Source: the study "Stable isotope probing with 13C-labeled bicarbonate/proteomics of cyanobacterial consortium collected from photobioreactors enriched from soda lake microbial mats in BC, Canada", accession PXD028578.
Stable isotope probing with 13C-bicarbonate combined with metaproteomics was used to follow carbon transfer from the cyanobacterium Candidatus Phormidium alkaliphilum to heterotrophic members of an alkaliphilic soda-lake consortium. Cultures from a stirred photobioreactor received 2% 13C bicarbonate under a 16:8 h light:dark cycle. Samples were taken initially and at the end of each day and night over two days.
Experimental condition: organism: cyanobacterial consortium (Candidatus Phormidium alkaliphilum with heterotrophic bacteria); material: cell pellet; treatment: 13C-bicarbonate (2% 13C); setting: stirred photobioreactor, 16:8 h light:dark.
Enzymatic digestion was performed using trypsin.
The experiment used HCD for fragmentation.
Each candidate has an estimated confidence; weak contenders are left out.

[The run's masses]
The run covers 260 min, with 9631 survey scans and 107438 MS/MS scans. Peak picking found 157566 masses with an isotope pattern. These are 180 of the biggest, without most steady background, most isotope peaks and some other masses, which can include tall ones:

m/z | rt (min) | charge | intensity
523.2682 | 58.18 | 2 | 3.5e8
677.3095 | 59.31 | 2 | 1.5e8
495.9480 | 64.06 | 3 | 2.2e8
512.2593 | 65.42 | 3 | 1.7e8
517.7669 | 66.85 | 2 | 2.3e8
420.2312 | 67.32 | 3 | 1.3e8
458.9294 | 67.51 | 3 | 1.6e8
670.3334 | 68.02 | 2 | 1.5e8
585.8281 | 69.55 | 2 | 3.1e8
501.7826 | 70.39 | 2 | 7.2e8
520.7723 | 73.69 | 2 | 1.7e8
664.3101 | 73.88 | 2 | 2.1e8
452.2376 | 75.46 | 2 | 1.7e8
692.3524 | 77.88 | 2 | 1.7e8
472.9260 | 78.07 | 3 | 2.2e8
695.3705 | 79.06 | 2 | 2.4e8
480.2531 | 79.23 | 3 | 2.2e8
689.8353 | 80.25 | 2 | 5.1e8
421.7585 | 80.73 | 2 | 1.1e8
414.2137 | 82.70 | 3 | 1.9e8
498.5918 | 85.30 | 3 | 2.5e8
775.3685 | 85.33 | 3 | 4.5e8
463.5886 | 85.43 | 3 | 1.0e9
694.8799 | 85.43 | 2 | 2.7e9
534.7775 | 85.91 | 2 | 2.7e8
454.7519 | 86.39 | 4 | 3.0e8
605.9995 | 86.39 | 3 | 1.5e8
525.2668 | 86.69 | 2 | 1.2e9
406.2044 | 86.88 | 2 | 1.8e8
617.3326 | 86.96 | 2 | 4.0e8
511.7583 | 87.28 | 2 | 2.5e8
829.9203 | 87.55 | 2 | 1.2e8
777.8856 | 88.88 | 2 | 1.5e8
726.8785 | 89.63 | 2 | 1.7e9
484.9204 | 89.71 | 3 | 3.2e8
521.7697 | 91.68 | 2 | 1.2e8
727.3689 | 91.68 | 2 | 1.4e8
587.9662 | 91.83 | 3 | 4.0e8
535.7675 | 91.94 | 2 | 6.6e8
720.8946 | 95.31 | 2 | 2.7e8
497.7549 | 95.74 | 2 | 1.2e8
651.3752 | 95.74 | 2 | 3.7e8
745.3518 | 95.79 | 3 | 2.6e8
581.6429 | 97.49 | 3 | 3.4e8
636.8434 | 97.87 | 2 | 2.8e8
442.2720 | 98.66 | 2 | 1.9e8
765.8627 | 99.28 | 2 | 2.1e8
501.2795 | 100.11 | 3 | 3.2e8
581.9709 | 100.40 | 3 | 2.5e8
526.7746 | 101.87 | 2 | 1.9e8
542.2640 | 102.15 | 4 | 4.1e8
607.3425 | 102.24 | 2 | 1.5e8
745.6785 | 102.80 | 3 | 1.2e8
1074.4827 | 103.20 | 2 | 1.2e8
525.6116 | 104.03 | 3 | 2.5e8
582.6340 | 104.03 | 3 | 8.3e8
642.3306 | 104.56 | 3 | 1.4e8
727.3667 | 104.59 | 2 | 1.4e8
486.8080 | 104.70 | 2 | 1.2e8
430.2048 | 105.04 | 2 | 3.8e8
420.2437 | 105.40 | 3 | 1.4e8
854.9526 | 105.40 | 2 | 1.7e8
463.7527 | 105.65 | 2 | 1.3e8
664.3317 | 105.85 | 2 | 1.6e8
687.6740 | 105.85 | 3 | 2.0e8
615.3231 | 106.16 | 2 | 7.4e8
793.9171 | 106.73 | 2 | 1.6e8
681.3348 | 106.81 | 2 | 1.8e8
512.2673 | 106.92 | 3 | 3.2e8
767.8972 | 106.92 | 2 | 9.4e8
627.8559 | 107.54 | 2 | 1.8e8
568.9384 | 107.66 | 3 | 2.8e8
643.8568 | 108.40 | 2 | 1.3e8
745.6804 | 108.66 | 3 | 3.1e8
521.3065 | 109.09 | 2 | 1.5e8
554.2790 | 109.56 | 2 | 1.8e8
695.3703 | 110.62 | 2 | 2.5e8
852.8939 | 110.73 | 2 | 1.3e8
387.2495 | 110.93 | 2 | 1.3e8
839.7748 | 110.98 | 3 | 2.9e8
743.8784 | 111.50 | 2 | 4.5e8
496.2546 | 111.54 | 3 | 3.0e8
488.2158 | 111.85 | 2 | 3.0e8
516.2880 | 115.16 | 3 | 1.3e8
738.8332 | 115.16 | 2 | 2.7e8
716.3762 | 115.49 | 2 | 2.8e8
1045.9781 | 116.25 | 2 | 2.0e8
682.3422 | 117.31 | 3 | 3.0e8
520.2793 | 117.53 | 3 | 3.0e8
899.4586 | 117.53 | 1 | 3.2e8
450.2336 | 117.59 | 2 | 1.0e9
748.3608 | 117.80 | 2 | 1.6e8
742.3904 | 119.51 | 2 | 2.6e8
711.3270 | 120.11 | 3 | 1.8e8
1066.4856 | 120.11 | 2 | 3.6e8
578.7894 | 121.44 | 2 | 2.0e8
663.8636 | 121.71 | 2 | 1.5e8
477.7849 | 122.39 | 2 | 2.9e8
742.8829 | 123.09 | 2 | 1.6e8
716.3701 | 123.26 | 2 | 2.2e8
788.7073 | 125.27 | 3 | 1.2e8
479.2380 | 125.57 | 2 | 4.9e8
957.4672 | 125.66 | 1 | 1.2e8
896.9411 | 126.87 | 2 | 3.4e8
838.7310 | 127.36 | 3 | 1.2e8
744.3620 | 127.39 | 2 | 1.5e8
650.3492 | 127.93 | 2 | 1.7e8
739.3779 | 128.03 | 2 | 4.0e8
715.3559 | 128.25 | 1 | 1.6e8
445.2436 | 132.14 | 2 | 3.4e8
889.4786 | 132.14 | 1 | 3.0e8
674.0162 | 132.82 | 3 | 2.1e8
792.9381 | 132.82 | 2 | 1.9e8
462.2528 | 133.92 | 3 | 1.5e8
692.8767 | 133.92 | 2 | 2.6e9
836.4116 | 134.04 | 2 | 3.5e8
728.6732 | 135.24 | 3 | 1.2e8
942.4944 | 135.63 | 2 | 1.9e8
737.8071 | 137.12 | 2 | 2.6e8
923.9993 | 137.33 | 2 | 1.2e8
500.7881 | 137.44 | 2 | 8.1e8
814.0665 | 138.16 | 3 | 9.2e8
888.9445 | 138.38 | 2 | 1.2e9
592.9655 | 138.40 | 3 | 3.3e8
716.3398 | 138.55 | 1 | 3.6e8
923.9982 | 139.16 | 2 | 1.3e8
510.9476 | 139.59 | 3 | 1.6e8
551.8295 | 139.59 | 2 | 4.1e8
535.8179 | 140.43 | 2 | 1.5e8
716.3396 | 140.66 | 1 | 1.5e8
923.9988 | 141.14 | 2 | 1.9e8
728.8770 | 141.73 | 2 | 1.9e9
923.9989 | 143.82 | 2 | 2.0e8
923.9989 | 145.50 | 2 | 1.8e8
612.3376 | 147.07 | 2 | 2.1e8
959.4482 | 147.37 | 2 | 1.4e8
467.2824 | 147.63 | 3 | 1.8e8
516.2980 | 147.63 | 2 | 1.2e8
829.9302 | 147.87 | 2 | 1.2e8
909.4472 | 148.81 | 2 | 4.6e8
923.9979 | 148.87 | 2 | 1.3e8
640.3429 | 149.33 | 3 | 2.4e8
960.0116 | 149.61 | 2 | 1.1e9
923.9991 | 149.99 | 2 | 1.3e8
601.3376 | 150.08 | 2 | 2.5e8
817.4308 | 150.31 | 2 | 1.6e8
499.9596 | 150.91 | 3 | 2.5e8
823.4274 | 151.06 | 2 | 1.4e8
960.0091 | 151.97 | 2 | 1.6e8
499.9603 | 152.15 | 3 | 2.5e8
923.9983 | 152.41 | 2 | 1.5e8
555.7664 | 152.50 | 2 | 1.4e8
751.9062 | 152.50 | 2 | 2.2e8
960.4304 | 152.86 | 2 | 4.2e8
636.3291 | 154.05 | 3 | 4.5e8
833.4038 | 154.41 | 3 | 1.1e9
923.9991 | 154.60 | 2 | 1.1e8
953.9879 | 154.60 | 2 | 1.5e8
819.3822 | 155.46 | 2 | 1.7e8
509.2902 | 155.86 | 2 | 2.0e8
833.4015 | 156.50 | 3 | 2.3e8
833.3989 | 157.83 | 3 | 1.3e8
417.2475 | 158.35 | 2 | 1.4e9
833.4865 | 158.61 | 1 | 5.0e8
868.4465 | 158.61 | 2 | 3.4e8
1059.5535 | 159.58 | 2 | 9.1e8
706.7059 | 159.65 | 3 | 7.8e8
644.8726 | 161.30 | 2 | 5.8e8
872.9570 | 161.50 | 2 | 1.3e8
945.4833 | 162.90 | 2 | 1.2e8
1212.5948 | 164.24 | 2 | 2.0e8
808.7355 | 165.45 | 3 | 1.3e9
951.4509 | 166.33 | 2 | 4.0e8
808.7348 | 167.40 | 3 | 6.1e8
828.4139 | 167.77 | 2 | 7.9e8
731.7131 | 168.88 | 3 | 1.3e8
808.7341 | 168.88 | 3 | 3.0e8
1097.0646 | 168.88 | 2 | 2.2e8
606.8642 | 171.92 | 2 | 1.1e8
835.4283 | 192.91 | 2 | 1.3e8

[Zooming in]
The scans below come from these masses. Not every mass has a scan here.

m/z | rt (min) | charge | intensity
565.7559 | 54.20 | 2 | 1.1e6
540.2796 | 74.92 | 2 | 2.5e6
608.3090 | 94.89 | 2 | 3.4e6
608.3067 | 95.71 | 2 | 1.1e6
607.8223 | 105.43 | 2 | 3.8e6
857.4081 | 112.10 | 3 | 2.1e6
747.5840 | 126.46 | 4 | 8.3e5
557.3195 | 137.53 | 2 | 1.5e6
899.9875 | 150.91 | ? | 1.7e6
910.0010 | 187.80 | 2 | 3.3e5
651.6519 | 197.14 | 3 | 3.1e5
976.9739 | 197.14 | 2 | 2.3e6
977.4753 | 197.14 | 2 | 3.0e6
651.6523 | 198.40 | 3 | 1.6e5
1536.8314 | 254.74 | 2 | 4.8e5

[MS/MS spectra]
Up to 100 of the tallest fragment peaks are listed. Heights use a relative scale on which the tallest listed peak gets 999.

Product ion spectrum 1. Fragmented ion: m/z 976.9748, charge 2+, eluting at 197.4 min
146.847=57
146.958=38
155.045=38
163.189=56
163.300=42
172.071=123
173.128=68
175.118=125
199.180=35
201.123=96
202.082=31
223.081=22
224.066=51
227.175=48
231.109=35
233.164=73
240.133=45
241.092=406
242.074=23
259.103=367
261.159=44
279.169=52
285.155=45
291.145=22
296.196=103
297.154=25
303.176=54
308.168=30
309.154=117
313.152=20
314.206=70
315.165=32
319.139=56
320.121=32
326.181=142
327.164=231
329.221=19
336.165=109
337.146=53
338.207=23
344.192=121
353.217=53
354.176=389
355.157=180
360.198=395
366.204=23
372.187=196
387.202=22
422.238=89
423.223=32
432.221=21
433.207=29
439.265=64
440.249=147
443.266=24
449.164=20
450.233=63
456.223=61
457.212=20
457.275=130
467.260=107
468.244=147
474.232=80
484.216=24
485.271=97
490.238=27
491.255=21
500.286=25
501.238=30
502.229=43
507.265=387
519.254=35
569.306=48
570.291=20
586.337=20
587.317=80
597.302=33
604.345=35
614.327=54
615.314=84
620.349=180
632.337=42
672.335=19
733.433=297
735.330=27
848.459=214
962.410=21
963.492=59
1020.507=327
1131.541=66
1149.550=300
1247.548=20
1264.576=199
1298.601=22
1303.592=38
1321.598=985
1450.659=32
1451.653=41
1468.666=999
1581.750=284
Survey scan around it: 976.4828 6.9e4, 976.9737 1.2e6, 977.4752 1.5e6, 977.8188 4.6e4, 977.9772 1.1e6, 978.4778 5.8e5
Peak identities:
* 175.12 = y1 +R
* 303.18 = y2 +Q
* 360.20 = y3 +G
* 507.27 = y4 +F
* 620.35 = y5 +L
* 733.43 = y6 +L
* 848.46 = y7 +D
* 963.49 = y8 +N(deam)
* 1020.51 = y9 +G
* 1149.55 = y10 +E
* 1264.58 = y11 +D
* 1321.60 = y12 +G
* 1468.67 = y13 +F
* 1581.75 = y14 +L
* 172.07 = b2 +GN
* 259.10 = b3 +S
* 372.19 = b4 +L
* 485.27 = b5 +L
* 632.34 = b6 +F
* 490.24 = y4-NH3
* 1131.54 = y10-H2O
* 1247.55 = y11-NH3
* 1303.59 = y12-H2O
* 1450.66 = y13-H2O
* 155.05 = b2-NH3
* 241.09 = b3-H2O
* 242.07 = b3-NH3
* 354.18 = b4-H2O
* 355.16 = b4-NH3
* 467.26 = b5-H2O
* 468.24 = b5-NH3
* 614.33 = b6-H2O
* 615.31 = b6-NH3
* 672.34 = b7-NH3
* 231.11 = a3
* 344.19 = a4
* 457.28 = a5
* 604.35 = a6
* 173.13 = SL-CO internal
* 199.18 = LL-CO internal
* 201.12 = SL internal
* 202.08 = NS internal
* 227.18 = LL internal
* 233.16 = LF-CO internal
* 261.16 = LF internal
* 296.20 = SLL-H2O internal
* 297.15 = NSL-H2O internal
* 314.21 = SLL internal
* 315.17 = NSL internal
* 320.12 = FGD internal
* 433.21 = LFGD internal
* 449.16 = FGDE internal
* 1451.65 = y13-H2O isotope
Suggested sequence: GNSLLFGDEGN(deam)DLLFGQR (very strong)

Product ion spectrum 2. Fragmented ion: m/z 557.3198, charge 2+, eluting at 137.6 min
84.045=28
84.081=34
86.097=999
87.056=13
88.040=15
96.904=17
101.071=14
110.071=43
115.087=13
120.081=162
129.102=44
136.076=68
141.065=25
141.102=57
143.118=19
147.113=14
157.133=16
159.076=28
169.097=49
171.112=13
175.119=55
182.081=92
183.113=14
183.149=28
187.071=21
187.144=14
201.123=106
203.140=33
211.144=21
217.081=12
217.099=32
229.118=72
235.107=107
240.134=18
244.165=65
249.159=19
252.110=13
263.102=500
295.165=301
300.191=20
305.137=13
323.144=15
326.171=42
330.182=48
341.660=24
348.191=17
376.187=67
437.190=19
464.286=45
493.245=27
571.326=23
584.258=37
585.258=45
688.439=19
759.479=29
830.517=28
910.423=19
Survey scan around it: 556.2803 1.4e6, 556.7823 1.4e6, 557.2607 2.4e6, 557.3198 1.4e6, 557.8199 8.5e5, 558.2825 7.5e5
Peak identities:
* 147.11 = y1 +K
* 244.17 = y2 +P
* 688.44 = y6
* 759.48 = y7 +A
* 830.52 = y8 +A
* 464.29 = y9^2+ +P
* 187.07 = b2 +GE
* 129.10 = y1-H2O
* 159.08 = a2
* 240.13 = PAA internal
* 571.33 = PAAALF internal
* 84.05 = Imm-E-H2O
* 84.08 = Imm-K-NH3
* 86.10 = Imm-L/I
* 120.08 = Imm-F
Suggested sequence: GEPAAALFLPK (very strong)

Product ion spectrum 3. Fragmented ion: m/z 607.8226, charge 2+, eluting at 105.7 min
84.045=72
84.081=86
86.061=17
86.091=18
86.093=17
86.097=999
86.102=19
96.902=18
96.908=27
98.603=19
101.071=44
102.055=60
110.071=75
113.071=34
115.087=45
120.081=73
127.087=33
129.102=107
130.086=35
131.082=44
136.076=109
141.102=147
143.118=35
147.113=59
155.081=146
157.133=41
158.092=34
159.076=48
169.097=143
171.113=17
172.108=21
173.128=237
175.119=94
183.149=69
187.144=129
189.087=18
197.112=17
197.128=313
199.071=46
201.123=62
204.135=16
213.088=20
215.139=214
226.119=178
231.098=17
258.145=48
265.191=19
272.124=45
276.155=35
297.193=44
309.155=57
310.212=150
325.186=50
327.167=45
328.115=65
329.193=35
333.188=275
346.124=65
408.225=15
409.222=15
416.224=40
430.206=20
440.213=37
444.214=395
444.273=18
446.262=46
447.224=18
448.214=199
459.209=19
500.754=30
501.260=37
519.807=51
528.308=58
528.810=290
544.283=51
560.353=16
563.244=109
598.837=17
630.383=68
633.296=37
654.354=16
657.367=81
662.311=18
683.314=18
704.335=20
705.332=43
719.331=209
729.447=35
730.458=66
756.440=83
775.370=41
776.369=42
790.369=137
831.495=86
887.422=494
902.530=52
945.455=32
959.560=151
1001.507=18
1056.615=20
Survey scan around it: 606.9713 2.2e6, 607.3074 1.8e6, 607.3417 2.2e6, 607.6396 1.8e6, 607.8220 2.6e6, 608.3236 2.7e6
Peak identities:
* 175.12 = y1 +R
* 333.19 = y3 +GT
* 448.21 = y4 +D
* 563.24 = y5 +D
* 662.31 = y6 +V
* 719.33 = y7 +G
* 790.37 = y8 +A
* 887.42 = y9 +P
* 444.21 = y9^2+
* 500.75 = y10^2+ +I
* 215.14 = b2 +IT
* 158.09 = y1-NH3
* 430.21 = y4-H2O
* 197.13 = b2-H2O
* 310.21 = b3-H2O
* 187.14 = a2
* 131.08 = GT-CO internal
* 141.10 = PA-CO internal
* 159.08 = GT internal
* 169.10 = PA internal
* 226.12 = PAG internal
* 272.12 = GVD internal
* 325.19 = PAGV internal
* 440.21 = PAGVD internal
* 86.10 = Imm-L/I
* 501.26 = y10^2+ isotope
Suggested sequence: ITIPAGVDDGTR (very strong)

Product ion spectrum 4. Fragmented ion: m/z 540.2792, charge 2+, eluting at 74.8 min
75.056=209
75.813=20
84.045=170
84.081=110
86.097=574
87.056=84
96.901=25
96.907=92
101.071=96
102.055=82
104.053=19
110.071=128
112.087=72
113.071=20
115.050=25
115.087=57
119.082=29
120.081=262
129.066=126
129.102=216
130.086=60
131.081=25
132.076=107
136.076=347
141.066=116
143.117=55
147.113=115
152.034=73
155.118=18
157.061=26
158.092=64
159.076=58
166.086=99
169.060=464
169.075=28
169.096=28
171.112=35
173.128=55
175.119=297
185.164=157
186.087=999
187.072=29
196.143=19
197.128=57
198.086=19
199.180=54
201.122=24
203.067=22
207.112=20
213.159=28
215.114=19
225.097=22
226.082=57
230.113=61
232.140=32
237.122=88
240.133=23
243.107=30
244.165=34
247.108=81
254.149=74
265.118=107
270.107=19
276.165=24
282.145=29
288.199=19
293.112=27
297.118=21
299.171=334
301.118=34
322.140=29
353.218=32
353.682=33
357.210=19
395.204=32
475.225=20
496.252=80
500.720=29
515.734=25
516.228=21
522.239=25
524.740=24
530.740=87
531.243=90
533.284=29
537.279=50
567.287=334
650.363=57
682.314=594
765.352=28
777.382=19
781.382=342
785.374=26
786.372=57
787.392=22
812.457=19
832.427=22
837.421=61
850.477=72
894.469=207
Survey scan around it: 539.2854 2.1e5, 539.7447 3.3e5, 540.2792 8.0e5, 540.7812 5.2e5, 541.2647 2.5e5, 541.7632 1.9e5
Peak identities:
* 175.12 = y1 +R
* 232.14 = y2 +G
* 395.20 = y3 +Y
* 496.25 = y4 +T
* 567.29 = y5 +A
* 682.31 = y6 +D
* 781.38 = y7 +V
* 894.47 = y8 +L
* 186.09 = b2 +GQ
* 299.17 = b3 +L
* 215.11 = y2-NH3
* 169.06 = b2-NH3
* 282.15 = b3-NH3
* 158.09 = a2
* 159.08 = DA-CO internal
* 185.16 = LV-CO internal
* 187.07 = DA internal
* 213.16 = LV internal
* 237.12 = TY-CO internal
* 247.11 = TY-H2O internal
* 265.12 = TY internal
* 322.14 = TYG internal
* 84.05 = Imm-Q-NH3
* 86.10 = Imm-L/I
* 101.07 = Imm-Q
* 112.09 = Imm-R-NH3
* 136.08 = Imm-Y
Suggested sequence: GQLVDATYGR (very strong)

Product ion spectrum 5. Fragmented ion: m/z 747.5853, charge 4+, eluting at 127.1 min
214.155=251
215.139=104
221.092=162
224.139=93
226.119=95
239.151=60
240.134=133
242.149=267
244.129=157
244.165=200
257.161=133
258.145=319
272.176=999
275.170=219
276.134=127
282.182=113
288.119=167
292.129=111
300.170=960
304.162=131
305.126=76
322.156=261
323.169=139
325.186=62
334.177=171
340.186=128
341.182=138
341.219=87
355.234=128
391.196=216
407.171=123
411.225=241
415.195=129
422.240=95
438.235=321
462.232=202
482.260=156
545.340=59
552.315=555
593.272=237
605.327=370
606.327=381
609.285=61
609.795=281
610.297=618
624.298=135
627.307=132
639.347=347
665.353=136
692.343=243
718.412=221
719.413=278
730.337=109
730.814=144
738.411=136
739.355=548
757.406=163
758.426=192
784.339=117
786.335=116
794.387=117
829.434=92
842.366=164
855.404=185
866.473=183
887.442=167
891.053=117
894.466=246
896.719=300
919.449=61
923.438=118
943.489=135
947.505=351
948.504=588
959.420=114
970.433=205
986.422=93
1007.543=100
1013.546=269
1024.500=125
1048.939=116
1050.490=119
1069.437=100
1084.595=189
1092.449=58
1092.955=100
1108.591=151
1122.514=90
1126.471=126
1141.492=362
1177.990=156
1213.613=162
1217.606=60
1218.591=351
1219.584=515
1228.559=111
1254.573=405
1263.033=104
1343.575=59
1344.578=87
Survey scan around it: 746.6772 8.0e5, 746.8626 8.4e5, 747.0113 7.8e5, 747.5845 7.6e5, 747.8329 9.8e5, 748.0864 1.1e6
Peak identities:
* 275.17 = y2 +QK
* 438.24 = y3 +Y
* 665.35 = y5 +NL
* 923.44 = y7 +EE
* 462.23 = y7^2+
* 1024.50 = y8 +T
* 1228.56 = y10 +GM(ox)
* 1343.58 = y11 +D
* 784.34 = y13^2+ +SH
* 1177.99 = y20^2+
* 1263.03 = y22^2+ +GI
* 842.37 = y22^3+
* 1344.58 = y23^2+ +Y
* 896.72 = y23^3+
* 300.17 = b2 +IW
* 257.16 = y2-H2O
* 258.15 = y2-NH3
* 272.18 = a2
* 242.15 = GIA internal
* 334.18 = YGI internal
* 391.20 = NLY internal
* 407.17 = WYG internal
Suggested sequence: IWYGIATSHDFESHDGM(ox)TEENLYQK (strong)

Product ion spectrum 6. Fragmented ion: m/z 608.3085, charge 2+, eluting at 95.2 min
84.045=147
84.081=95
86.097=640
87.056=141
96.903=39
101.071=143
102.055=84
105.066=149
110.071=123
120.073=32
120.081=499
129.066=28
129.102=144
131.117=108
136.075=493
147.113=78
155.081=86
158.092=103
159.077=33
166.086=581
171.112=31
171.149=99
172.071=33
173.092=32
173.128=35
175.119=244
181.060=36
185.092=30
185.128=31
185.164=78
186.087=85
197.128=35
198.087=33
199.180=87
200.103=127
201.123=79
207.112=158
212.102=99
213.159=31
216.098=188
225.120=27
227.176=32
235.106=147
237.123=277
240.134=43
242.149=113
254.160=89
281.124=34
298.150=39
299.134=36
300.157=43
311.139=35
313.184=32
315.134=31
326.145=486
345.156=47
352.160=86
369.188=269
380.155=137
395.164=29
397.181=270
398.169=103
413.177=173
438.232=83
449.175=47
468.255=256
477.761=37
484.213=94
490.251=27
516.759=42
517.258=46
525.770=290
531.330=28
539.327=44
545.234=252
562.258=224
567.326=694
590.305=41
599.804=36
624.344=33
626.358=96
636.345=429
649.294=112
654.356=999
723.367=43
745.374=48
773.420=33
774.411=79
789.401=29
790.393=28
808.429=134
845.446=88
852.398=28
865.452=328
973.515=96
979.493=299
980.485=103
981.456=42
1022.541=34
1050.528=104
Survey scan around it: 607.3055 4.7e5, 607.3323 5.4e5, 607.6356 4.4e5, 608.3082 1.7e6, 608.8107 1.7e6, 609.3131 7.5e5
Peak identities:
* 166.09 = y1 +F
* 237.12 = y2 +A
* 562.26 = y6
* 649.29 = y7 +S
* 254.16 = b2 +RP
* 369.19 = b3 +D
* 468.26 = b4 +V
* 567.33 = b5 +V
* 654.36 = b6 +S
* 808.43 = b8 +PG
* 865.45 = b9 +G
* 979.49 = b10 +N
* 490.25 = b10^2+
* 1050.53 = b11 +A
* 525.77 = b11^2+
* 545.23 = y6-NH3
* 352.16 = b3-NH3
* 636.35 = b6-H2O
* 516.76 = b11-H2O^2+
* 517.26 = b11-NH3^2+
* 539.33 = a5
* 626.36 = a6
* 1022.54 = a11
* 155.08 = PG internal
* 158.09 = NA-CO internal
* 172.07 = GN internal
* 185.09 = SP internal
* 186.09 = NA internal
* 212.10 = PGG internal
* 299.13 = SPGG internal
* 326.15 = PGGN internal
* 397.18 = PGGNA internal
* 87.06 = Imm-N
* 120.08 = Imm-F
Suggested sequence: RPDVVSPGGNAF (very strong)

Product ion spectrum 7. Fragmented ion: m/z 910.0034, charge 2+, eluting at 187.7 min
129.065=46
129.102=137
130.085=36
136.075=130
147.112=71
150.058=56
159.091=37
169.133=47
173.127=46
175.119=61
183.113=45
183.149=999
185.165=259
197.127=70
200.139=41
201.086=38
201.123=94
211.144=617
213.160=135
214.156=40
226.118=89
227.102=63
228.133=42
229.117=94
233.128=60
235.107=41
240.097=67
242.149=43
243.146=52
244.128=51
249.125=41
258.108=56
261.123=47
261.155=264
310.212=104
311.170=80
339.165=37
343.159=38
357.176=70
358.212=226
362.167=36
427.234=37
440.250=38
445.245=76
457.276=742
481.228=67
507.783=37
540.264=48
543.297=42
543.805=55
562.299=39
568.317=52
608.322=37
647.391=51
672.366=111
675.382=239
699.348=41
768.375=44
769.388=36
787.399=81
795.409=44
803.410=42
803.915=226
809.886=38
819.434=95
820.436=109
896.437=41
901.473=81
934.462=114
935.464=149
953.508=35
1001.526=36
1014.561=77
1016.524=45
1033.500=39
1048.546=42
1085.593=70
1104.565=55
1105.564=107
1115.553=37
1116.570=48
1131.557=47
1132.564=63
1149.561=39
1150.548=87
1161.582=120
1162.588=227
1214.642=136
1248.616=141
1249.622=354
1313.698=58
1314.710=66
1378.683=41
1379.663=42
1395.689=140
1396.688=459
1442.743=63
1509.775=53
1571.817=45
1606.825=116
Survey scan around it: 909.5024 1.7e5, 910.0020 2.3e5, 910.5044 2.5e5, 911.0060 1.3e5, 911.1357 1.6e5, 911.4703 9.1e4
Peak identities:
* 147.11 = y1 +K
* 261.16 = y2 +N
* 457.28 = y4 +PV
* 672.37 = y6 +SQ
* 819.43 = y7 +F
* 934.46 = y8 +D
* 1104.57 = y10 +GL
* 1161.58 = y11 +G
* 1248.62 = y12 +S
* 1395.69 = y13 +F
* 803.41 = y15^2+ +PI
* 213.16 = b2 +VI
* 310.21 = b3 +P
* 129.10 = y1-H2O
* 130.09 = y1-NH3
* 243.15 = y2-H2O
* 244.13 = y2-NH3
* 440.25 = y4-NH3
* 185.17 = a2
* 228.13 = GGL internal
* 311.17 = PVN internal
* 343.16 = GGLD internal
* 358.21 = PIF internal
* 445.25 = PIFS internal
* 803.92 = y15^2+ isotope
* 820.44 = y7 isotope
* 935.46 = y8 isotope
* 1105.56 = y10 isotope
* 1162.59 = y11 isotope
* 1249.62 = y12 isotope
* 1396.69 = y13 isotope
Suggested sequence: VIPIFSGGLDFSQPVNK picked at isotope +1 (strong)

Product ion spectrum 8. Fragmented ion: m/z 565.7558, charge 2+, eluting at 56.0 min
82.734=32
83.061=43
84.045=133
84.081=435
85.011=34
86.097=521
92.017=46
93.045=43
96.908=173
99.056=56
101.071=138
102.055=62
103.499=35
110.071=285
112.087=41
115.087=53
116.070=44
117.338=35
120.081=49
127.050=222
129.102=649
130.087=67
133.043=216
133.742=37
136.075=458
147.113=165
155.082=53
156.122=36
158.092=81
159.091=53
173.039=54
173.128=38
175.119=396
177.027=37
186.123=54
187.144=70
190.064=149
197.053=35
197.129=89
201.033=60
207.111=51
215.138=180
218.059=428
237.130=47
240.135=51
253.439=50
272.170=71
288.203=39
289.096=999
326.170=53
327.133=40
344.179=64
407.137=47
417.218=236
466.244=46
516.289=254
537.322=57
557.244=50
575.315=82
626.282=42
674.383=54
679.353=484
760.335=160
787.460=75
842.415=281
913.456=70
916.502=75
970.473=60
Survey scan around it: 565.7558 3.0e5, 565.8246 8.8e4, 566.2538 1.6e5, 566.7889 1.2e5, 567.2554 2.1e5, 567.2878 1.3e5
Peak identities:
* 175.12 = y1 +R
* 417.22 = y3 +NQ
* 516.29 = y4 +V
* 679.35 = y5 +Y
* 842.42 = y6 +Y
* 913.46 = y7 +A
* 970.47 = y8 +G
* 218.06 = b2 +C(cam)G
* 289.10 = b3 +A
* 158.09 = y1-NH3
* 133.04 = a1
* 190.06 = a2
* 557.24 = prec-NH3^2+
* 327.13 = YY internal
* 84.05 = Imm-Q-NH3
* 101.07 = Imm-Q
* 112.09 = Imm-R-NH3
* 136.08 = Imm-Y
Suggested sequence: C(cam)GAYYVNQR (very strong)

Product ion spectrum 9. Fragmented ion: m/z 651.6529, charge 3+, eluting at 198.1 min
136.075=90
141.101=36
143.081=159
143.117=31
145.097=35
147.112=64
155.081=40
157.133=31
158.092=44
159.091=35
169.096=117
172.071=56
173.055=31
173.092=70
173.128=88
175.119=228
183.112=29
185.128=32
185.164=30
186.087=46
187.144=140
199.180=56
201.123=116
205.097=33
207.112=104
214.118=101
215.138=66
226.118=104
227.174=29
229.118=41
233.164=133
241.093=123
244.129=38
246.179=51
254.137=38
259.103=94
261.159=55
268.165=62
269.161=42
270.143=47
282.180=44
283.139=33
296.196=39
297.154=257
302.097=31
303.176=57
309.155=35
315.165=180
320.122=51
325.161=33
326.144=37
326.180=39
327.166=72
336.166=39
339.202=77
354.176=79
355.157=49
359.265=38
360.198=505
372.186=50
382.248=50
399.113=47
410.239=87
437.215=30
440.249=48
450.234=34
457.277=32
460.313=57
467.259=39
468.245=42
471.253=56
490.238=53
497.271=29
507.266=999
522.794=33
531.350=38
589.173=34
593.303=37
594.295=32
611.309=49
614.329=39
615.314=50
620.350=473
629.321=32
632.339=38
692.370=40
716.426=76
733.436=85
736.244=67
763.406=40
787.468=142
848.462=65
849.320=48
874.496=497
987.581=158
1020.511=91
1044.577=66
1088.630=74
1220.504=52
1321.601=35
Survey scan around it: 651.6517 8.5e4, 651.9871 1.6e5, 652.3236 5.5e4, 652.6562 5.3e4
Same neutral mass as scan 1, at another charge. Recurring here: scan 1's y2, y3, y4, y5, y6, y7, y9 and y12.
Peak identities:
* 175.12 = y1 +R
* 303.18 = y2 +Q
* 360.20 = y3 +G
* 507.27 = y4 +F
* 254.14 = y4^2+
* 620.35 = y5 +L
* 733.44 = y6 +L
* 848.46 = y7 +D
* 1020.51 = y9 +GN(deam)
* 1321.60 = y12 +GDE
* 172.07 = b2 +GN
* 259.10 = b3 +S
* 372.19 = b4 +L
* 632.34 = b6 +LF
* 1220.50 = b12
* 158.09 = y1-NH3
* 490.24 = y4-NH3
* 241.09 = b3-H2O
* 354.18 = b4-H2O
* 355.16 = b4-NH3
* 467.26 = b5-H2O
* 468.25 = b5-NH3
* 614.33 = b6-H2O
* 615.31 = b6-NH3
* 297.15 = NSL-H2O internal
* 302.10 = GDE internal
* 315.17 = NSL internal
* 320.12 = FGD internal
Suggested sequence: GNSLLFGDEGN(deam)DLLFGQR (strong)

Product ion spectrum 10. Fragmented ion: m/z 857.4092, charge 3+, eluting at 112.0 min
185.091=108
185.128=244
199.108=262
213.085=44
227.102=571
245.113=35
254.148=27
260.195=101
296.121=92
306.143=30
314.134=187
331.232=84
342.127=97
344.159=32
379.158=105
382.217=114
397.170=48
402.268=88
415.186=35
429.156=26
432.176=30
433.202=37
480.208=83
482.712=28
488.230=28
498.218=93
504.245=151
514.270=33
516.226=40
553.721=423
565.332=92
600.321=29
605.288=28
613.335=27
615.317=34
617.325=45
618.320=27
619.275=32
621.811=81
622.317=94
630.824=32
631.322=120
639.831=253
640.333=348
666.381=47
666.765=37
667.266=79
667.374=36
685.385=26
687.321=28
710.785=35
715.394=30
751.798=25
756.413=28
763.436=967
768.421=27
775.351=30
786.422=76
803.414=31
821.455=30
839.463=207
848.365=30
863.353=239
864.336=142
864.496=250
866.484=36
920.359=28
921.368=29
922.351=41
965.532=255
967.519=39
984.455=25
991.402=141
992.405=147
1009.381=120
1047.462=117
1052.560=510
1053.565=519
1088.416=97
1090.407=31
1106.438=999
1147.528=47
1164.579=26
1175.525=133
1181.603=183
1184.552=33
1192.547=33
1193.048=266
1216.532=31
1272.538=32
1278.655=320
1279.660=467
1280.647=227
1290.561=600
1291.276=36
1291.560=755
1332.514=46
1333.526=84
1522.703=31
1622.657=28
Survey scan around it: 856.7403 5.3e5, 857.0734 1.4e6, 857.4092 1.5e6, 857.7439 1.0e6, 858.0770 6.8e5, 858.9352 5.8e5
Peak identities:
* 260.20 = y2 +LK
* 331.23 = y3 +A
* 402.27 = y4 +A
* 565.33 = y5 +Y
* 666.38 = y6 +T
* 763.44 = y7 +P
* 382.22 = y7^2+
* 864.50 = y8 +T
* 965.53 = y9 +T
* 1052.56 = y10 +S
* 1181.60 = y11 +E
* 1278.66 = y12 +P
* 639.83 = y12^2+
* 1192.55 = y22^2+
* 185.13 = b2 +AI
* 803.41 = b7
* 1047.46 = b9 +ED
* 1175.53 = b11 +GA
* 1290.56 = b12 +D
* 1164.58 = y11-NH3
* 630.82 = y12-H2O^2+
* 631.32 = y12-NH3^2+
* 514.27 = b5-H2O
* 1272.54 = b12-H2O
* 1147.53 = a11
* 296.12 = PES-H2O internal
* 306.14 = YAA internal
* 314.13 = PES internal
* 342.13 = DPE internal
* 504.25 = PTYAA internal
* 516.23 = PESTT internal
* 617.33 = PTYAAL internal
* 640.33 = y12^2+ isotope
* 1053.57 = y10 isotope
* 1193.05 = y22^2+ isotope
* 1279.66 = y12 isotope
* 1291.56 = b12 isotope
Suggested sequence: AIPSYRDEDGADPESTTPTYAALK picked at isotope +2 (very strong)

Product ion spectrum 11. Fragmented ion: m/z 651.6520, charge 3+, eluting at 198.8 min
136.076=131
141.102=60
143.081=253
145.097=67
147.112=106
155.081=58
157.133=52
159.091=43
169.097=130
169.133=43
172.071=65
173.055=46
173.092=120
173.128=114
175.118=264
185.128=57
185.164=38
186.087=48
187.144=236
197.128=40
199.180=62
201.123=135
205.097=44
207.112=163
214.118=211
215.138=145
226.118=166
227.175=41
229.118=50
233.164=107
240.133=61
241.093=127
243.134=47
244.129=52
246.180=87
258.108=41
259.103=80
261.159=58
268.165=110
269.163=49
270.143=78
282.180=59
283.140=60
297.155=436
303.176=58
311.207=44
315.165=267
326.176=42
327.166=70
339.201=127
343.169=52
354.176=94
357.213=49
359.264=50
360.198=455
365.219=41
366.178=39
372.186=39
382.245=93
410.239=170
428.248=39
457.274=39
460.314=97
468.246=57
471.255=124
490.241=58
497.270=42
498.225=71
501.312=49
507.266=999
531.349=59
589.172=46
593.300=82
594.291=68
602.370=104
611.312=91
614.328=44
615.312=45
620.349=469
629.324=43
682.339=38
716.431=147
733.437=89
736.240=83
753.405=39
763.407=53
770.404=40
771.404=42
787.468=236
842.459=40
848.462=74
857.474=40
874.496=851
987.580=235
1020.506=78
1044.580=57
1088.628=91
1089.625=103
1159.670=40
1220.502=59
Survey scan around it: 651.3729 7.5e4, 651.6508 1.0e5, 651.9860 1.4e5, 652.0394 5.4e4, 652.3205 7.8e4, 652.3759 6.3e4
Same neutral mass as scan 1, in a different charge state. The peaks in common include that scan's y1, y2, y3, y4, y5, y6, y7 and y9.
Peak identities:
* 175.12 = y1 +R
* 303.18 = y2 +Q
* 360.20 = y3 +G
* 507.27 = y4 +F
* 620.35 = y5 +L
* 733.44 = y6 +L
* 848.46 = y7 +D
* 1020.51 = y9 +GN(deam)
* 172.07 = b2 +GN
* 259.10 = b3 +S
* 372.19 = b4 +L
* 1220.50 = b12
* 343.17 = y3-NH3
* 490.24 = y4-NH3
* 241.09 = b3-H2O
* 354.18 = b4-H2O
* 468.25 = b5-NH3
* 614.33 = b6-H2O
* 615.31 = b6-NH3
* 297.16 = NSL-H2O internal
* 315.17 = NSL internal
* 428.25 = NSLL internal
Suggested sequence: GNSLLFGDEGN(deam)DLLFGQR (strong)

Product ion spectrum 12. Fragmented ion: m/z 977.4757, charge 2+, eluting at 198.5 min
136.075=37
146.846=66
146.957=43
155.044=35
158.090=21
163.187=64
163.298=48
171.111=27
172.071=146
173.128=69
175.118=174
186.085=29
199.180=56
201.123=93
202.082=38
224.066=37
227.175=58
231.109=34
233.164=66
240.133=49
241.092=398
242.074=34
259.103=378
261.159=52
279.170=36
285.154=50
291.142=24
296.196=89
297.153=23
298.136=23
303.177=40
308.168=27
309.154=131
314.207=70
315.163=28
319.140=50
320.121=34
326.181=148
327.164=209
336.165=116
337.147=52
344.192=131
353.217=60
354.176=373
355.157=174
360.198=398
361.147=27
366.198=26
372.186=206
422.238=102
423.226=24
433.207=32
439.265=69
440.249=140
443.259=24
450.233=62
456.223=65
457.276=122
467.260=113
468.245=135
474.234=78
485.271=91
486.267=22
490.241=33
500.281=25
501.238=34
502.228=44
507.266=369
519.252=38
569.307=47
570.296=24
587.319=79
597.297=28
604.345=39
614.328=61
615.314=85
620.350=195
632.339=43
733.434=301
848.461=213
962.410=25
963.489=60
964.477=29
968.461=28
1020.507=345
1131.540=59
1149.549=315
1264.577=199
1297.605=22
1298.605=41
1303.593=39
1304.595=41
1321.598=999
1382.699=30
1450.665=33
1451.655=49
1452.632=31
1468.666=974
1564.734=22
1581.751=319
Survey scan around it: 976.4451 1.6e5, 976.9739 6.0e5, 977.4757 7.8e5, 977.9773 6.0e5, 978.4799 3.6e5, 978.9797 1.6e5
Peak identities:
* 175.12 = y1 +R
* 303.18 = y2 +Q
* 360.20 = y3 +G
* 507.27 = y4 +F
* 620.35 = y5 +L
* 733.43 = y6 +L
* 848.46 = y7 +D
* 963.49 = y8 +N(deam)
* 1020.51 = y9 +G
* 1149.55 = y10 +E
* 1264.58 = y11 +D
* 1321.60 = y12 +G
* 1468.67 = y13 +F
* 1581.75 = y14 +L
* 172.07 = b2 +GN
* 259.10 = b3 +S
* 372.19 = b4 +L
* 485.27 = b5 +L
* 632.34 = b6 +F
* 158.09 = y1-NH3
* 490.24 = y4-NH3
* 1131.54 = y10-H2O
* 1303.59 = y12-H2O
* 1450.67 = y13-H2O
* 1564.73 = y14-NH3
* 155.04 = b2-NH3
* 241.09 = b3-H2O
* 242.07 = b3-NH3
* 354.18 = b4-H2O
* 355.16 = b4-NH3
* 467.26 = b5-H2O
* 468.25 = b5-NH3
* 614.33 = b6-H2O
* 615.31 = b6-NH3
* 231.11 = a3
* 344.19 = a4
* 457.28 = a5
* 604.35 = a6
* 968.46 = prec-NH3^2+
* 173.13 = SL-CO internal
* 186.09 = GQ internal
* 199.18 = LL-CO internal
* 201.12 = SL internal
* 202.08 = NS internal
* 227.18 = LL internal
* 233.16 = LF-CO internal
* 261.16 = LF internal
* 296.20 = SLL-H2O internal
* 297.15 = NSL-H2O internal
* 314.21 = SLL internal
* 315.16 = NSL internal
* 320.12 = FGD internal
* 433.21 = LFGD internal
* 1304.60 = y12-H2O isotope
Suggested sequence: GNSLLFGDEGN(deam)DLLFGQR picked at isotope +1 (strong)

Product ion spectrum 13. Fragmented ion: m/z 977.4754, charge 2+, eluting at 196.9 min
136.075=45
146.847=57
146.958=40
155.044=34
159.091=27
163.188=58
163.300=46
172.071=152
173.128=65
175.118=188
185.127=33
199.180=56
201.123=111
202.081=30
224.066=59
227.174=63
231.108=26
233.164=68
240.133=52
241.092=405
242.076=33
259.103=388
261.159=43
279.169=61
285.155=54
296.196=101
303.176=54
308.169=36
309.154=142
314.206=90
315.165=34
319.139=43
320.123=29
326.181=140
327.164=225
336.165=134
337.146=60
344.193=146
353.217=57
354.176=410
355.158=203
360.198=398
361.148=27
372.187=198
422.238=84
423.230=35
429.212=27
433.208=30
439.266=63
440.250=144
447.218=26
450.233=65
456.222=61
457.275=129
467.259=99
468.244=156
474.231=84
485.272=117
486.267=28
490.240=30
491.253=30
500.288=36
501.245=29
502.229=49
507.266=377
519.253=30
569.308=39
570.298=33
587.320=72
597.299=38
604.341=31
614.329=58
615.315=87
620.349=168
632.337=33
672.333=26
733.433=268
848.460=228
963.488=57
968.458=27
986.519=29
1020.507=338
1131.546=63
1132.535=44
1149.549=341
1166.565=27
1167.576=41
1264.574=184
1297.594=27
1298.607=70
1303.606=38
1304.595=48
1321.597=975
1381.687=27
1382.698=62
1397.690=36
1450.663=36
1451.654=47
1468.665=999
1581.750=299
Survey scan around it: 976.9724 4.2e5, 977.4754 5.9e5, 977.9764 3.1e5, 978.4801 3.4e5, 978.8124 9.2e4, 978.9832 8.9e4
Peak identities:
* 175.12 = y1 +R
* 303.18 = y2 +Q
* 360.20 = y3 +G
* 507.27 = y4 +F
* 620.35 = y5 +L
* 733.43 = y6 +L
* 848.46 = y7 +D
* 963.49 = y8 +N(deam)
* 1020.51 = y9 +G
* 1149.55 = y10 +E
* 1264.57 = y11 +D
* 1321.60 = y12 +G
* 1468.67 = y13 +F
* 1581.75 = y14 +L
* 172.07 = b2 +GN
* 259.10 = b3 +S
* 372.19 = b4 +L
* 485.27 = b5 +L
* 632.34 = b6 +F
* 490.24 = y4-NH3
* 1131.55 = y10-H2O
* 1450.66 = y13-H2O
* 155.04 = b2-NH3
* 241.09 = b3-H2O
* 242.08 = b3-NH3
* 354.18 = b4-H2O
* 355.16 = b4-NH3
* 467.26 = b5-H2O
* 468.24 = b5-NH3
* 614.33 = b6-H2O
* 615.32 = b6-NH3
* 672.33 = b7-NH3
* 231.11 = a3
* 344.19 = a4
* 457.28 = a5
* 604.34 = a6
* 968.46 = prec-NH3^2+
* 173.13 = SL-CO internal
* 199.18 = LL-CO internal
* 201.12 = SL internal
* 202.08 = NS internal
* 227.17 = LL internal
* 233.16 = LF-CO internal
* 261.16 = LF internal
* 296.20 = SLL-H2O internal
* 314.21 = SLL internal
* 315.17 = NSL internal
* 320.12 = FGD internal
* 433.21 = LFGD internal
* 1451.65 = y13-H2O isotope
Suggested sequence: GNSLLFGDEGN(deam)DLLFGQR picked at isotope +1 (strong)

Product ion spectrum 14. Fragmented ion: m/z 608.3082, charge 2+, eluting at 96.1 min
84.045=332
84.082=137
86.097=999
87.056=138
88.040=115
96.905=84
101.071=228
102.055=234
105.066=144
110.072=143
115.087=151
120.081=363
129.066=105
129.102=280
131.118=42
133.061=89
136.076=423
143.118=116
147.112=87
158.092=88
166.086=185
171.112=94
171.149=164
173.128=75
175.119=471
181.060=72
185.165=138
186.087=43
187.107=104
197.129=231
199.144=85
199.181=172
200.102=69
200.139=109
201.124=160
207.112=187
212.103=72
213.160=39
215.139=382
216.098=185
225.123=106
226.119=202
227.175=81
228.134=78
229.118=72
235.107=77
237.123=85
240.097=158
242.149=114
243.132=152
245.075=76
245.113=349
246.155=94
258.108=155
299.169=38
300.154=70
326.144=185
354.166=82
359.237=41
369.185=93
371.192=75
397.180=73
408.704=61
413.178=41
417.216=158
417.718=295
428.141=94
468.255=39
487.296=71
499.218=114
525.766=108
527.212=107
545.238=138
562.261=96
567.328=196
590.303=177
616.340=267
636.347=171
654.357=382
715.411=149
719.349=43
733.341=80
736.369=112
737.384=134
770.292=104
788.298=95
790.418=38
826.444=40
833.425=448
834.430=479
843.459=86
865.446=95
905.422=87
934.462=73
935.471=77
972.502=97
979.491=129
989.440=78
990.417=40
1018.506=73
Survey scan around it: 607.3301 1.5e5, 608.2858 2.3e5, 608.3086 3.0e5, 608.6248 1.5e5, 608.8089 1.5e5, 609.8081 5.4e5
The same precursor as scan 6. The peaks in common include that scan's b5, b6, b9, b10, b11^2+, y1, y2 and y6.
Peak identities:
* 166.09 = y1 +F
* 237.12 = y2 +A
* 562.26 = y6
* 369.19 = b3 +RPD
* 468.26 = b4 +V
* 567.33 = b5 +V
* 654.36 = b6 +S
* 865.45 = b9 +PGG
* 979.49 = b10 +N
* 525.77 = b11^2+ +A
* 545.24 = y6-NH3
* 636.35 = b6-H2O
* 790.42 = b8-H2O
* 87.06 = Imm-N
* 88.04 = Imm-D
* 120.08 = Imm-F
Suggested sequence: RPDVVSPGGNAF (strong)

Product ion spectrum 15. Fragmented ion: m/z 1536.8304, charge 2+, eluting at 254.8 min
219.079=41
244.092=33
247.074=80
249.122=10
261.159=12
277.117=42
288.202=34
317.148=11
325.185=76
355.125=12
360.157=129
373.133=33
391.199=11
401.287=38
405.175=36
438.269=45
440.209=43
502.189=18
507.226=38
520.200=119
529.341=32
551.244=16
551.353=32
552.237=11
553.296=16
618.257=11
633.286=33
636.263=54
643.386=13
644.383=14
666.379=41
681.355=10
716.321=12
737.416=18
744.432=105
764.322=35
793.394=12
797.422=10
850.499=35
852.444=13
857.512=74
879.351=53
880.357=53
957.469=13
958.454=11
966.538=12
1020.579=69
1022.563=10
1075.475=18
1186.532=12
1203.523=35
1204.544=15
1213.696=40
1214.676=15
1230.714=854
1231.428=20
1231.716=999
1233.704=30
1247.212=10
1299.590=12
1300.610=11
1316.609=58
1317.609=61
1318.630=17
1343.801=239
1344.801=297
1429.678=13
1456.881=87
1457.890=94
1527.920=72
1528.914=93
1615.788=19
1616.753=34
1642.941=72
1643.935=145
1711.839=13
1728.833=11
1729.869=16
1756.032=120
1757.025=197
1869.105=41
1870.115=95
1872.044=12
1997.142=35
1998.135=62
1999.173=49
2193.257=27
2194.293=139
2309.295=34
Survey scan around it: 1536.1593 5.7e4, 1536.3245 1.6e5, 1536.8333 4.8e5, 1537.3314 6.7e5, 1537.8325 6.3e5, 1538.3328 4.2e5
Peak identities:
* 288.20 = y2 +LR
* 401.29 = y3 +I
* 529.34 = y4 +Q
* 643.39 = y5 +N
* 744.43 = y6 +T
* 857.51 = y7 +I
* 1020.58 = y8 +Y
* 1230.71 = y10 +PL
* 1343.80 = y11 +L
* 1456.88 = y12 +L
* 1527.92 = y13 +A
* 1642.94 = y14 +D
* 1756.03 = y15 +L
* 1869.11 = y16 +I
* 1997.14 = y17 +Q
* 2193.26 = y19 +PV
* 247.07 = b2 +DM
* 360.16 = b3 +I
* 507.23 = b4 +F
* 636.26 = b5 +E
* 764.32 = b6 +Q
* 879.35 = b7 +D
* 1075.48 = b9 +PV
* 1203.52 = b10 +Q
* 1316.61 = b11 +I
* 1429.68 = b12 +L
* 1615.79 = b14 +DA
* 1728.83 = b15 +L
* 1213.70 = y10-NH3
* 618.26 = b5-H2O
* 1299.59 = b11-NH3
* 1711.84 = b15-NH3
* 219.08 = a2
* 244.09 = QD internal
* 249.12 = FE-CO internal
* 261.16 = IF internal
* 277.12 = FE internal
* 325.19 = PVQ internal
* 355.13 = EQD-H2O internal
* 373.13 = EQD internal
* 405.18 = FEQ internal
* 438.27 = PVQI internal
* 440.21 = QDPV internal
* 520.20 = FEQD internal
* 551.35 = PVQIL internal
* 666.38 = PVQILD internal
* 644.38 = y5 isotope
* 880.36 = b7 isotope
* 1231.72 = y10 isotope
* 1317.61 = b11 isotope
* 1344.80 = y11 isotope
* 1457.89 = y12 isotope
* 1528.91 = y13 isotope
* 1643.94 = y14 isotope
* 1757.03 = y15 isotope
* 1870.12 = y16 isotope
* 1998.14 = y17 isotope
Suggested sequence: DMIFEQDPVQILDALLPLYITNQILR picked at isotope +1 (very strong)

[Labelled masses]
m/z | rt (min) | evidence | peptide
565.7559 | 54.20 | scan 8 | C(cam)GAYYVNQR
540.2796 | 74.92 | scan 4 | GQLVDATYGR
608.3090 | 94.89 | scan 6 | RPDVVSPGGNAF
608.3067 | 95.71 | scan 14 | RPDVVSPGGNAF
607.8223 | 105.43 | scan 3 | ITIPAGVDDGTR
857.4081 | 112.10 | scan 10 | AIPSYRDEDGADPESTTPTYAALK picked at isotope +2
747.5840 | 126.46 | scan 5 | IWYGIATSHDFESHDGM(ox)TEENLYQK
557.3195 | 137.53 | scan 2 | GEPAAALFLPK
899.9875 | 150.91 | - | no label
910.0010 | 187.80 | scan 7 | VIPIFSGGLDFSQPVNK picked at isotope +1
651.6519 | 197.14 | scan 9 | GNSLLFGDEGN(deam)DLLFGQR
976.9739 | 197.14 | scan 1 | GNSLLFGDEGN(deam)DLLFGQR
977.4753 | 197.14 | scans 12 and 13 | GNSLLFGDEGN(deam)DLLFGQR picked at isotope +1
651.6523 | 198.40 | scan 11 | GNSLLFGDEGN(deam)DLLFGQR
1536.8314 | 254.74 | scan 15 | DMIFEQDPVQILDALLPLYITNQILR picked at isotope +1